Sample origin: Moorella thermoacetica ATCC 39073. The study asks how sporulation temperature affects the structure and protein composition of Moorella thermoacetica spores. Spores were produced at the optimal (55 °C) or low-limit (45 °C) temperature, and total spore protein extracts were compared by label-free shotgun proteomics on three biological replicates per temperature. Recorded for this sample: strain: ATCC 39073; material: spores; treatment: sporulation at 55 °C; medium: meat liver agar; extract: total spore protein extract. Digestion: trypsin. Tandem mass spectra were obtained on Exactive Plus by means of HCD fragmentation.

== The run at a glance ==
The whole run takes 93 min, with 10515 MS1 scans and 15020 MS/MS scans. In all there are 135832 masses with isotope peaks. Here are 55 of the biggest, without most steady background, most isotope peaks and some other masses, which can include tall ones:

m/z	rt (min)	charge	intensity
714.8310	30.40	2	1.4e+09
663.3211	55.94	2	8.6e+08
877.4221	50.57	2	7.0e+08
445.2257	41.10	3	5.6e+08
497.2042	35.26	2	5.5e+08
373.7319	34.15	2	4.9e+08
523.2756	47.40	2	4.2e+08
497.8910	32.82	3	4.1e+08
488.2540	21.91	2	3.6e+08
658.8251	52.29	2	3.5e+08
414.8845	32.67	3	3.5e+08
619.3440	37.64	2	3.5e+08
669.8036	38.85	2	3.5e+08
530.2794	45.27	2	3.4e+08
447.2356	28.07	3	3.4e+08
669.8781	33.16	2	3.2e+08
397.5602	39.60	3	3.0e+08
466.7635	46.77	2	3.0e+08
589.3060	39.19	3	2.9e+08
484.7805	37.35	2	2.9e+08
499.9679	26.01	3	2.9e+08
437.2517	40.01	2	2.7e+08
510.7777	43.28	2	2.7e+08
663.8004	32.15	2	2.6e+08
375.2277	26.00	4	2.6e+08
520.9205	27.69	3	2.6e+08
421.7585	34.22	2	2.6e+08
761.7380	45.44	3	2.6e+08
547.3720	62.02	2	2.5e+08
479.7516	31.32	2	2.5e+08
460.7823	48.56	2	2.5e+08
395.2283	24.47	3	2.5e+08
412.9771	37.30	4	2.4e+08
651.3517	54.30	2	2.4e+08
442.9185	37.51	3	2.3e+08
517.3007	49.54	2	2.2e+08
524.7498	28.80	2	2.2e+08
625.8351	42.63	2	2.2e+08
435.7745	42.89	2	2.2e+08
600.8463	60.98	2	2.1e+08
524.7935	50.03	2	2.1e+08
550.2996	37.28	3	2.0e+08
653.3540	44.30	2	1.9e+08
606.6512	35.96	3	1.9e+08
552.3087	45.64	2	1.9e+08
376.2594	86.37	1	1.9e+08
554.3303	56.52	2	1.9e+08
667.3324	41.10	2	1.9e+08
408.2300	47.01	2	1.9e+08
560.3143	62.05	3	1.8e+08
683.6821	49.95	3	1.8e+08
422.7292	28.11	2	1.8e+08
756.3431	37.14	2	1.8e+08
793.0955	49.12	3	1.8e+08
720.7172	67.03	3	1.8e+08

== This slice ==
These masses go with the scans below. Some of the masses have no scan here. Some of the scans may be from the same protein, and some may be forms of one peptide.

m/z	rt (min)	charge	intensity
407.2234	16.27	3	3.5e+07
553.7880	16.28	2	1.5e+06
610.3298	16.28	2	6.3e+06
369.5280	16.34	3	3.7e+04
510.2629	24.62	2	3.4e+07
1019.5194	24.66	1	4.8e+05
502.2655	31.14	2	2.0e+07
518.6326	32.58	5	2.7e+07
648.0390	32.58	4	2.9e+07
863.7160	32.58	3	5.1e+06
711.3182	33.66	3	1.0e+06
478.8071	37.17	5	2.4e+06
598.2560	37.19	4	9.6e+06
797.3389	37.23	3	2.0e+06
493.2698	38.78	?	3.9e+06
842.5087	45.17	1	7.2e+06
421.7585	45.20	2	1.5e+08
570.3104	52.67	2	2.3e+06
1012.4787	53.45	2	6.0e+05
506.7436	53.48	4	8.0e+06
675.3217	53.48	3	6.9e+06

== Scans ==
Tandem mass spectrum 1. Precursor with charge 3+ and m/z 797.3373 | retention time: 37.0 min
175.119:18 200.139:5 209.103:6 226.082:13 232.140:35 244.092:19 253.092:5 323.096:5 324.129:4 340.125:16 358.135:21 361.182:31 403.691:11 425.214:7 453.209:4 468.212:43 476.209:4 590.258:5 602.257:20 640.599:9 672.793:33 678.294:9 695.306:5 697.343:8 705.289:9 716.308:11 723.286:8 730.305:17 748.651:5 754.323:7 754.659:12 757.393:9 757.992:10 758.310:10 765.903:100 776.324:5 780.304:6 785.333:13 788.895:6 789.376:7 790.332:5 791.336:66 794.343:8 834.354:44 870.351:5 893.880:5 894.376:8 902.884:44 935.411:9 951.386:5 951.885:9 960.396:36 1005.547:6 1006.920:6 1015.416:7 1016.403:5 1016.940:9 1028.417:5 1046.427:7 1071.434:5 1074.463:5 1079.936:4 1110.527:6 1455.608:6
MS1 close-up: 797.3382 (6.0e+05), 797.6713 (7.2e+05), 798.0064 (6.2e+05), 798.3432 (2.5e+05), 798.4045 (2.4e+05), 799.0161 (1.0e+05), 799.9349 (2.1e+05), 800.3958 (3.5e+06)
Proposed sequence: ENNIDHAHDFFDESSRDEGR
Probability: 99%
Matched peaks: 791.336 parent-H2O 3+, 834.354 y(14) 2+, 902.884 y(15) 2+, 468.212 y(8) 2+, 960.396 y(16) 2+, 232.140 y(2), 672.793 y(11) 2+, 361.182 y(3), 358.135 b(3), 244.092 b(2), 175.119 y(1), 730.305 y(12) 2+, 340.125 b(3)-H2O, 226.082 b(2)-H2O, 754.659 y(19) 3+ 13C, 716.308 y(18) 3+, 403.691 y(7) 2+, 1016.940 y(17) 2+, 678.294 y(17) 3+, 705.289 b(6)-H2O, 951.885 y(16)-NH3 2+, 935.411 y(8), 894.376 y(15)-NH3 2+, 794.343 b(7), 1015.416 b(17) 2+, 1046.427 b(9), 754.323 y(19) 3+, 209.103 HA internal, 951.386 y(16)-H2O 2+, 1028.417 b(9)-H2O, 253.092 DH internal, 590.258 y(10)-H2O 2+, 776.324 b(7)-H2O, 893.880 y(15)-H2O 2+, 453.209 b(4)-H2O, 476.209 y(4), 324.129 DHA internal, 1079.936 b(18) 2+

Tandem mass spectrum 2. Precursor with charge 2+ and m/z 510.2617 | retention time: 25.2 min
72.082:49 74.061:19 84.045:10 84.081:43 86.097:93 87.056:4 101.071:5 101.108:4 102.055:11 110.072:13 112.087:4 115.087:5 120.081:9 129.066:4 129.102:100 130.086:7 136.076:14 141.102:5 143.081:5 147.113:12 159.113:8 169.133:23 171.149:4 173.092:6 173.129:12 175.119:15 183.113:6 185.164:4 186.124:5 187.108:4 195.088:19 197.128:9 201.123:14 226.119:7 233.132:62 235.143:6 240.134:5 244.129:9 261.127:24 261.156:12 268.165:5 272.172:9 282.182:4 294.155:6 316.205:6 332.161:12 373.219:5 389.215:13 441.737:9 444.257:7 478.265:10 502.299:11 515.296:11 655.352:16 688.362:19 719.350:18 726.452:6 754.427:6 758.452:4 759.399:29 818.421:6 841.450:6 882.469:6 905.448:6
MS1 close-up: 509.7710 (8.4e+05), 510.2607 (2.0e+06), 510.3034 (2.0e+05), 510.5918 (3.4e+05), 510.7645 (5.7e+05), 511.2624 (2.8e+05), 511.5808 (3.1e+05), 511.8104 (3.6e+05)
Proposed sequence: M(ox)LAGELGANK
Probability: 99%
Matched peaks: 129.102 y(1)-H2O, 86.097 Imm-L/I, 233.132 a(2), 84.081 Imm-K-NH3, 759.399 y(8), 261.127 b(2), 688.362 y(7), 389.215 y(4), 332.161 b(3), 147.113 y(1), 261.156 y(2), 502.299 y(5), 102.055 Imm-E, 84.045 Imm-E-H2O, 478.265 parent-CH4SO 2+, 197.128 b(2)-CH4SO, 244.129 y(2)-NH3, 130.086 y(1)-NH3, 268.165 b(3)-CH4SO, 87.056 Imm-N, 101.108 Imm-K

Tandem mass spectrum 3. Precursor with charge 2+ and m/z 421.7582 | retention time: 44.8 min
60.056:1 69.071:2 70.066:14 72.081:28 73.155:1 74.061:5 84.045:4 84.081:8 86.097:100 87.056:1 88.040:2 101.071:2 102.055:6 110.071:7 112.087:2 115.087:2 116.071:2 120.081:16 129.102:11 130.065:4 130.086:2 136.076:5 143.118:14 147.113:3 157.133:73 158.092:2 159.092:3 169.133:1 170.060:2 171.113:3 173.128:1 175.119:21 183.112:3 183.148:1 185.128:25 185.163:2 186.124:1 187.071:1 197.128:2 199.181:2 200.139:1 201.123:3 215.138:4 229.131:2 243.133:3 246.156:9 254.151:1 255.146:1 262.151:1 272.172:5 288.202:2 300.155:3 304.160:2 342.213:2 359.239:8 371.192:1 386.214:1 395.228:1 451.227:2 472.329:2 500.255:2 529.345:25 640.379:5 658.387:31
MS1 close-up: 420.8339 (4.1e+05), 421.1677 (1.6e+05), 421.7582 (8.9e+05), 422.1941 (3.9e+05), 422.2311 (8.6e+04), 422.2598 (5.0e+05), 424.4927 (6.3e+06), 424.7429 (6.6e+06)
Proposed sequence: ALEGLLAR
Probability: 99%
Matched peaks: 86.097 Imm-L/I, 157.133 a(2), 658.387 y(6), 529.345 y(5), 185.128 b(2), 175.119 y(1), 143.118 GL-CO internal, 246.156 y(2), 359.239 y(3), 102.055 Imm-E, 640.379 y(6)-H2O, 215.138 LE-CO internal, 84.045 Imm-E-H2O, 300.155 LEG internal, 171.113 GL internal, 243.133 LE internal, 158.092 y(1)-NH3, 229.131 y(2)-NH3, 472.329 y(4), 112.087 Imm-R-NH3, 342.213 y(3)-NH3, 371.192 b(4), 187.071 EG internal

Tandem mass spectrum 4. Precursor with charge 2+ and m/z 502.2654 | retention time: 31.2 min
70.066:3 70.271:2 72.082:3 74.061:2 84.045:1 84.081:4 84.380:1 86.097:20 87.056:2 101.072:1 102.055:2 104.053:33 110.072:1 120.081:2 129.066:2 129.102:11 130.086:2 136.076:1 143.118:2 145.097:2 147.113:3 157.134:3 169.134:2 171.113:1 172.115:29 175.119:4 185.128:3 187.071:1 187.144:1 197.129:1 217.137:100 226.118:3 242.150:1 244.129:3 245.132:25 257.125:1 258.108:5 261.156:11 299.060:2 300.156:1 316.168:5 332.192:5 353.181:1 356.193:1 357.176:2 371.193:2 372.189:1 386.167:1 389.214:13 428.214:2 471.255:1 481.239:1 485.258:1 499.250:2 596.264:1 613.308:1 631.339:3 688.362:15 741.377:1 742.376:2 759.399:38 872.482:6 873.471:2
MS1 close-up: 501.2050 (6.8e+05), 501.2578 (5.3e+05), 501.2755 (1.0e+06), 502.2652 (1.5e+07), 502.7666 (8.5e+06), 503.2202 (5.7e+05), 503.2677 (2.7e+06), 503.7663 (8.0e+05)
Relative to scan 2, this peptide measures about 15.99 Da lighter. Recurring here: that scan's y(1), y(2), y(4), y(7) and y(8). Shifted by that mass: that scan's b(2) to 245.132, b(3) to 316.168.
Proposed sequence: MLAGELGANK
Probability: 99%
Matched peaks: 217.137 a(2), 759.399 y(8), 104.053 Imm-M, 245.132 b(2), 86.097 Imm-L/I, 688.362 y(7), 389.214 y(4), 261.156 y(2), 129.102 y(1)-H2O, 872.482 y(9), 258.108 AGE internal, 332.192 y(3), 316.168 b(3), 84.081 Imm-K-NH3, 157.134 LA-CO internal, 244.129 y(2)-NH3, 147.113 y(1), 631.339 y(6), 185.128 LA internal, 371.193 LAGE internal, 129.066 AG internal, 357.176 GELG internal, 143.118 LG-CO internal, 102.055 Imm-E, 130.086 y(1)-NH3, 742.376 y(8)-NH3, 87.056 Imm-N, 242.150 LAG internal, 84.045 Imm-E-H2O, 187.071 GE internal, 300.156 GEL internal, 356.193 LGAN internal, 171.113 LG internal, 101.072 AG-CO internal, 372.189 y(4)-NH3

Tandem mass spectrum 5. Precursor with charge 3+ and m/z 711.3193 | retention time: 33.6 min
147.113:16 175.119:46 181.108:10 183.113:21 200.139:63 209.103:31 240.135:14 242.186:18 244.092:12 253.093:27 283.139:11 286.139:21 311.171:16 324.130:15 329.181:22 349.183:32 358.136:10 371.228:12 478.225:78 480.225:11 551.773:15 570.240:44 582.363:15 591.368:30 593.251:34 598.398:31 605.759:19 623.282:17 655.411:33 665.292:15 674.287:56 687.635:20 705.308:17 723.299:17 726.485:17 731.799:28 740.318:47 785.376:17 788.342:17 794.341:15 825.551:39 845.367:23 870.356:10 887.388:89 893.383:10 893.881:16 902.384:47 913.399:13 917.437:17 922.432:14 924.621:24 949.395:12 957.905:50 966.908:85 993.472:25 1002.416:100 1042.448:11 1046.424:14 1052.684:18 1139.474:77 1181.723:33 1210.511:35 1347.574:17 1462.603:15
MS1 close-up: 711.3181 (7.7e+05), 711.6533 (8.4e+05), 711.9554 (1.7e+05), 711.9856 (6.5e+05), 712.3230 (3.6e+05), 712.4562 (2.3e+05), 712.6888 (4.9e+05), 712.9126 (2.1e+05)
Proposed sequence: AKENNIDHAHDFFDESSR
Probability: 99%
Matched peaks: 1002.416 y(8), 887.388 y(7), 966.908 y(16) 2+, 478.225 y(4), 1139.474 y(9), 200.139 b(2), 674.287 y(11) 2+, 957.905 y(16)-H2O 2+, 902.384 y(15) 2+, 740.318 y(6), 175.119 y(1), 570.240 y(9) 2+, 1210.511 y(10), 593.251 y(5), 349.183 y(3), 209.103 HA internal, 731.799 y(12) 2+, 253.093 DH internal, 993.472 b(9), 845.367 y(14) 2+, 329.181 b(3), 183.113 b(2)-NH3, 687.635 y(17) 3+, 605.759 y(10) 2+, 705.308 parent-H2O 3+, 623.282 b(11) 2+, 723.299 y(6)-NH3, 785.376 b(7), 788.342 y(13) 2+, 1347.574 y(11), 311.171 b(3)-H2O, 893.881 y(15)-NH3 2+, 324.130 DHA internal, 1462.603 y(12), 922.432 b(8), 244.092 EN internal, 893.383 y(15)-H2O 2+, 358.136 ENN internal, 870.356 y(7)-NH3, 181.108 HA-CO internal
Looks chimeric with: IKEQVVKPLAGLK (2+, m/z 711.96): 147.113 y(1), 242.186 b(2), 371.228 b(3), 726.485 y(7), 825.551 y(8), 924.621 y(9), 1052.684 y(10), 1181.723 y(11)

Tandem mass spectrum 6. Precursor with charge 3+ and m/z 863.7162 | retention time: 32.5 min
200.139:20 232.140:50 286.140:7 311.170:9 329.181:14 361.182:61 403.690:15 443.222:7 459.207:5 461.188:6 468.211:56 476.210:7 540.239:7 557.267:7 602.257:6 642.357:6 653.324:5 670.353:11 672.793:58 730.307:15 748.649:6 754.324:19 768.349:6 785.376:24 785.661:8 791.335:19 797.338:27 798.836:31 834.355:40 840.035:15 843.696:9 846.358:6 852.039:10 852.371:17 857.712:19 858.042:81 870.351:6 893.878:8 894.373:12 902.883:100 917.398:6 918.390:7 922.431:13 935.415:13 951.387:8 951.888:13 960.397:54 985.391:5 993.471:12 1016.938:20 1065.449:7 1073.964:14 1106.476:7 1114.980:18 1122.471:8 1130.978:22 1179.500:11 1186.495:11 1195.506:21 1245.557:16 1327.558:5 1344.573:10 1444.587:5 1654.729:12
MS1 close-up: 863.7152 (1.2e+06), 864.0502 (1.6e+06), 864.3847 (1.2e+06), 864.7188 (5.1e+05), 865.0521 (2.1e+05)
Compared with scan 1, this peptide measures about 199.14 Da heavier. Recurring here: scan 1's y(8) 2+, y(11) 2+, y(12) 2+, y(14) 2+, y(15) 2+, y(16) 2+, y(17) 2+ and y(19) 3+. Shifted by that mass, divided by the ion's charge: that scan's b(2) to 443.222 (b(4) here), b(3) to 557.267 (b(5) here), b(7) to 993.471 (b(9) here), b(9) to 1245.557 (b(11) here), b(17) 2+ to 1114.980 (b(19) 2+ here).
Proposed sequence: AKENNIDHAHDFFDESSRDEGR
Probability: 99%
Matched peaks: 902.883 y(15) 2+, 858.042 parent-NH3 3+, 361.182 y(3), 672.793 y(11) 2+, 468.211 y(8) 2+, 960.397 y(16) 2+, 232.140 y(2), 834.355 y(14) 2+, 798.836 y(13) 2+, 797.338 y(20) 3+, 785.376 b(7), 1130.978 y(19) 2+, 1195.506 y(20) 2+, 200.139 b(2), 1016.938 y(17) 2+, 754.324 y(19) 3+, 857.712 parent-H2O 3+, 1114.980 b(19) 2+, 1245.557 b(11), 403.690 y(7) 2+, 730.307 y(12) 2+, 840.035 y(21) 3+, 329.181 b(3), 1073.964 y(18) 2+, 951.888 y(16)-NH3 2+, 935.415 y(8), 922.431 b(8), 894.373 y(15)-NH3 2+, 993.471 b(9), 1654.729 b(14), 670.353 b(6), 1179.500 b(20) 2+, 1186.495 y(20)-H2O 2+, 1344.573 y(11), 311.170 b(3)-H2O, 1122.471 y(19)-NH3 2+, 893.878 y(15)-H2O 2+, 951.387 y(16)-H2O 2+, 540.239 b(5)-NH3, 557.267 b(5), 918.390 y(8)-NH3, 1106.476 b(19)-NH3 2+, 1065.449 y(18)-NH3 2+, 443.222 b(4), 476.210 y(4), 461.188 DHAH internal, 642.357 a(6), 768.349 b(7)-NH3, 917.398 y(8)-H2O, 653.324 b(6)-NH3, 1327.558 y(11)-NH3, 459.207 y(8)-H2O 2+

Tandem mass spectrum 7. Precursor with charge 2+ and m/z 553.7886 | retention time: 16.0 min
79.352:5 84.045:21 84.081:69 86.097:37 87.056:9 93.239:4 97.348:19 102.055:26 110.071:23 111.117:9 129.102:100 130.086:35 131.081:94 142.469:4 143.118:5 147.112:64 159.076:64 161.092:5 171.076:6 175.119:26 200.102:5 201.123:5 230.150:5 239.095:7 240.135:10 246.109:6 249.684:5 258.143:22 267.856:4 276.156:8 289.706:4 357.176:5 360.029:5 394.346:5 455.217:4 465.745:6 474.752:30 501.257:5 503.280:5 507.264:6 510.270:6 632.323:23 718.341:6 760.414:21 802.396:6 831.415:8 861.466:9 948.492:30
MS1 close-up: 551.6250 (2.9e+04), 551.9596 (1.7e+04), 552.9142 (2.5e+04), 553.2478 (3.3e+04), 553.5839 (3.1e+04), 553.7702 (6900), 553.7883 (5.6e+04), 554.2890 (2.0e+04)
Proposed sequence: SASTKENLEK
Probability: 99%
Matched peaks: 129.102 y(1)-H2O, 131.081 a(2), 84.081 Imm-K-NH3, 159.076 b(2), 147.112 y(1), 86.097 Imm-L/I, 130.086 y(1)-NH3, 948.492 y(8), 474.752 y(8) 2+, 102.055 Imm-E, 632.323 y(5), 258.143 y(2)-H2O, 760.414 y(6), 84.045 Imm-E-H2O, 87.056 Imm-N, 861.466 y(7), 276.156 y(2), 831.415 b(8), 718.341 b(7), 510.270 y(9) 2+, 465.745 y(8)-H2O 2+, 246.109 b(3), 230.150 TK internal, 503.280 y(4), 357.176 ENL internal

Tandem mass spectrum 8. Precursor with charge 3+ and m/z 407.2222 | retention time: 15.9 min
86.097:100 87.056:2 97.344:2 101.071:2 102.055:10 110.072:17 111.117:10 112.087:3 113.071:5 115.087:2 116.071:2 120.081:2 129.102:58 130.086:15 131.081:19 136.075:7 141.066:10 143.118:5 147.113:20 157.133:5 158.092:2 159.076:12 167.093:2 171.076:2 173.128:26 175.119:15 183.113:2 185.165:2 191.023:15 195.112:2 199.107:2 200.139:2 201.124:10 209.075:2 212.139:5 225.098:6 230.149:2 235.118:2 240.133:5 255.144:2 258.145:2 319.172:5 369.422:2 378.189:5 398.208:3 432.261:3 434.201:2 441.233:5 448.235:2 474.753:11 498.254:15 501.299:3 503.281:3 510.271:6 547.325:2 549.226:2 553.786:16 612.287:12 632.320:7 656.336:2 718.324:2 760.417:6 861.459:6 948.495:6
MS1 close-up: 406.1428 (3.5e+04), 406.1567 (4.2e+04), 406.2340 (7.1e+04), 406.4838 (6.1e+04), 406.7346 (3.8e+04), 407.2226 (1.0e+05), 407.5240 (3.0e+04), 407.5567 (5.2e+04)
Compared with scan 7, the neutral mass is about 113.08 Da heavier. The two peak together, so the shorter may have broken off the longer in the ion source. The peaks in common include scan 7's y(1), y(4), y(5), y(6), y(7), y(8), y(8) 2+ and y(9) 2+.
Proposed sequence: ISASTKENLEK
Probability: 99%
Matched peaks: 86.097 Imm-L/I, 129.102 y(1)-H2O, 173.128 a(2), 147.113 y(1), 131.081 SA-CO internal, 553.786 y(10) 2+, 130.086 y(1)-NH3, 159.076 SA internal, 474.753 y(8) 2+, 102.055 Imm-E, 141.066 SA-H2O internal, 201.124 b(2), 632.320 y(5), 510.271 y(9) 2+, 760.417 y(6), 948.495 y(8), 861.459 y(7), 212.139 TK-H2O internal, 503.281 y(4), 258.145 y(2)-H2O, 87.056 Imm-N, 230.149 TK internal, 183.113 b(2)-H2O

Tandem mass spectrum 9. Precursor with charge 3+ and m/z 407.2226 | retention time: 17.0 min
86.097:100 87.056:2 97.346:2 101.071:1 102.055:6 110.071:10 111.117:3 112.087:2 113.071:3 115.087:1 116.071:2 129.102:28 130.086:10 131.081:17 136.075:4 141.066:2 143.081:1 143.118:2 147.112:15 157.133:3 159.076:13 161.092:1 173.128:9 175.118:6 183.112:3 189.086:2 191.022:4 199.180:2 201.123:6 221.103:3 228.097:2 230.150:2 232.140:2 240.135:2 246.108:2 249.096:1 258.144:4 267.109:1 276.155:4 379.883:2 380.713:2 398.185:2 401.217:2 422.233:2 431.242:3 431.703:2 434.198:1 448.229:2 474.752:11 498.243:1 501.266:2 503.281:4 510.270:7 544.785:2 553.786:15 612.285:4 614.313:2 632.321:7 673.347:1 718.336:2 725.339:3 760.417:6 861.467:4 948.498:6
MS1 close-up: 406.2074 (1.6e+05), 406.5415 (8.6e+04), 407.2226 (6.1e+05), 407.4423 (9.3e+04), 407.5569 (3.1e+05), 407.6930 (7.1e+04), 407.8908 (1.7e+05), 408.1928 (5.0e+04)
The same precursor as scan 8. The peaks in common include that scan's y(4), y(5), y(6), y(7), y(8), y(8) 2+, y(9) 2+ and y(10) 2+.
Proposed sequence: ISASTKENLEK
Probability: 99%
Matched peaks: 86.097 Imm-L/I, 129.102 y(1)-H2O, 131.081 SA-CO internal, 147.112 y(1), 553.786 y(10) 2+, 159.076 SA internal, 474.752 y(8) 2+, 130.086 y(1)-NH3, 173.128 a(2), 632.321 y(5), 510.270 y(9) 2+, 948.498 y(8), 102.055 Imm-E, 201.123 b(2), 760.417 y(6), 503.281 y(4), 861.467 y(7), 258.144 y(2)-H2O, 276.155 y(2), 183.112 b(2)-H2O, 544.785 y(10)-H2O 2+, 380.713 y(6) 2+, 614.313 y(5)-H2O, 246.108 SAS internal, 501.266 y(9)-H2O 2+, 228.097 SAS-H2O internal, 141.066 SA-H2O internal, 230.150 TK internal, 87.056 Imm-N, 401.217 parent-H2O 3+, 422.233 y(7)-H2O 2+, 189.086 ST internal, 161.092 ST-CO internal

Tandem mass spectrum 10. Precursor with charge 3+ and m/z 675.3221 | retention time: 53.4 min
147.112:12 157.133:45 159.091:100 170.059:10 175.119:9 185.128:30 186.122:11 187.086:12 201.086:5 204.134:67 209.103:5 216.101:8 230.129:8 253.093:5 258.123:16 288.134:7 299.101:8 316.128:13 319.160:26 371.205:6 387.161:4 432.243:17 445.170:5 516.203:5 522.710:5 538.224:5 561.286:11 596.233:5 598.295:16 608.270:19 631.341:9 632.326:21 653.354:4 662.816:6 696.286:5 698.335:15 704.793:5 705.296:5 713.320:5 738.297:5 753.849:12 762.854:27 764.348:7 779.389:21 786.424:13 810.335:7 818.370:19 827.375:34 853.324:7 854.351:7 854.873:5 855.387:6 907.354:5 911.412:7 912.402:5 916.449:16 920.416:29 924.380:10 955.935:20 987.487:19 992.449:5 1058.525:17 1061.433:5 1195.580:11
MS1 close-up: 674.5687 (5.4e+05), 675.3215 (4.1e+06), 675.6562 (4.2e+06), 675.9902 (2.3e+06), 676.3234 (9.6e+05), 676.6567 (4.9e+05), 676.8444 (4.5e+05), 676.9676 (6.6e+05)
Proposed sequence: IAWEEAEHAAHFAELN(deam)GK
Probability: 99%
Matched peaks: 159.091 Imm-W, 204.134 y(2), 157.133 a(2), 827.375 y(15) 2+, 185.128 b(2), 920.416 y(16) 2+, 762.854 y(14) 2+, 319.160 y(3), 779.389 y(7), 632.326 y(6), 955.935 y(17) 2+, 987.487 y(9), 818.370 y(15)-H2O 2+, 432.243 y(4), 1058.525 y(10), 258.123 AW internal, 916.449 y(8), 598.295 y(11) 2+, 698.335 y(13) 2+, 316.128 WE internal, 753.849 y(14)-H2O 2+, 147.112 y(1), 561.286 y(5), 186.122 y(2)-H2O, 1195.580 y(11), 230.129 AW-CO internal, 288.134 WE-CO internal, 911.412 y(16)-H2O 2+, 662.816 y(12) 2+, 371.205 b(3), 445.170 WEE internal, 209.103 HA internal, 201.086 EA internal

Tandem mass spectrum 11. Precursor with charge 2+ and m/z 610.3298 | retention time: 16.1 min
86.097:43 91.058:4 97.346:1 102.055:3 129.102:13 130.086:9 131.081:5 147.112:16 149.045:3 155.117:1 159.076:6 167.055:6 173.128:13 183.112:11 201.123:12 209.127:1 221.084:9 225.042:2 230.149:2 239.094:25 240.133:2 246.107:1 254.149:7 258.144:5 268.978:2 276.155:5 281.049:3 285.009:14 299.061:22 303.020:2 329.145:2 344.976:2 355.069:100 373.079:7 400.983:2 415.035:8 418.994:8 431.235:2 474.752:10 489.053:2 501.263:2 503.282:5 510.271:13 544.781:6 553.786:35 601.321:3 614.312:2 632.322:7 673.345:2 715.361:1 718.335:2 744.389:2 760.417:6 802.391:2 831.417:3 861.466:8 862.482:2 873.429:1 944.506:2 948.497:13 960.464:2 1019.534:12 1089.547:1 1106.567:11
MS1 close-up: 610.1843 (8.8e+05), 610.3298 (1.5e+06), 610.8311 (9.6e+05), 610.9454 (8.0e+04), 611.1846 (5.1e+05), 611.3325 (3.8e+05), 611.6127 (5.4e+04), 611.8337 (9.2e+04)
The same neutral mass as scan 8, in a different charge state and at about the same time. The peaks in common include that scan's y(4), y(5), y(6), y(7), y(8), y(8) 2+, y(9) 2+ and y(10) 2+.
Proposed sequence: ISASTKENLEK
Probability: 99%
Matched peaks: 86.097 Imm-L/I, 553.786 y(10) 2+, 147.112 y(1), 173.128 a(2), 510.271 y(9) 2+, 129.102 y(1)-H2O, 948.497 y(8), 201.123 b(2), 1019.534 y(9), 1106.567 y(10), 183.112 b(2)-H2O, 474.752 y(8) 2+, 130.086 y(1)-NH3, 861.466 y(7), 254.149 b(3)-H2O, 632.322 y(5), 159.076 SA internal, 544.781 y(10)-H2O 2+, 760.417 y(6), 131.081 SA-CO internal, 276.155 y(2), 503.282 y(4), 258.144 y(2)-H2O, 831.417 b(8), 601.321 parent-H2O 2+, 102.055 Imm-E, 431.235 y(7) 2+, 614.312 y(5)-H2O, 230.149 TK internal, 501.263 y(9)-H2O 2+, 944.506 b(9), 246.107 SAS internal, 1089.547 y(10)-NH3

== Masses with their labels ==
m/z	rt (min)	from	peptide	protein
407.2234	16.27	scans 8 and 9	ISASTKENLEK	Rubrerythrin (Q2RHB0)
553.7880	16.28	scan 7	SASTKENLEK	Rubrerythrin (Q2RHB0)
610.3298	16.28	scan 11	ISASTKENLEK	Rubrerythrin (Q2RHB0)
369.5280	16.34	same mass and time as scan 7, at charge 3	SASTKENLEK	Rubrerythrin (Q2RHB0)
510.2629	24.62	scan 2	M(ox)LAGELGANK	Rubrerythrin (Q2RHB0)
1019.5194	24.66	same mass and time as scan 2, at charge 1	M(ox)LAGELGANK	Rubrerythrin (Q2RHB0)
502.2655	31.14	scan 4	MLAGELGANK	Rubrerythrin (Q2RHB0)
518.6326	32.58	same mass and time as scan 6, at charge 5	AKENNIDHAHDFFDESSRDEGR	Rubrerythrin (Q2RHB0)
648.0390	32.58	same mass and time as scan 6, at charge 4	AKENNIDHAHDFFDESSRDEGR	Rubrerythrin (Q2RHB0)
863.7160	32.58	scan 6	AKENNIDHAHDFFDESSRDEGR	Rubrerythrin (Q2RHB0)
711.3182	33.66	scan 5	AKENNIDHAHDFFDESSR	Rubrerythrin (Q2RHB0)
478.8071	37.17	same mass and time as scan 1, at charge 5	ENNIDHAHDFFDESSRDEGR	Rubrerythrin (Q2RHB0)
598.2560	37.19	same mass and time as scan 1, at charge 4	ENNIDHAHDFFDESSRDEGR	Rubrerythrin (Q2RHB0)
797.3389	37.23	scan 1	ENNIDHAHDFFDESSRDEGR	Rubrerythrin (Q2RHB0)
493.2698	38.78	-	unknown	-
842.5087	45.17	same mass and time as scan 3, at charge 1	ALEGLLAR	Rubrerythrin (Q2RHB0)
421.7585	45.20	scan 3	ALEGLLAR	Rubrerythrin (Q2RHB0)
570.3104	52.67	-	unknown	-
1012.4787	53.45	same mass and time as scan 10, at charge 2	IAWEEAEHAAHFAELN(deam)GK	Rubrerythrin (Q2RHB0)
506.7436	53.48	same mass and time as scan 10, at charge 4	IAWEEAEHAAHFAELN(deam)GK	Rubrerythrin (Q2RHB0)
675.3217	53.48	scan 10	IAWEEAEHAAHFAELN(deam)GK	Rubrerythrin (Q2RHB0)

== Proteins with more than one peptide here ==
- Scans 1, 2, 3, 4, 5, 6, 7, 8, 9, 10 and 11: 8 peptides of Rubrerythrin (Moth_1879, Q2RHB0). These scans cover residues 58-96, 105-126 and 130-137 of its 140 residues.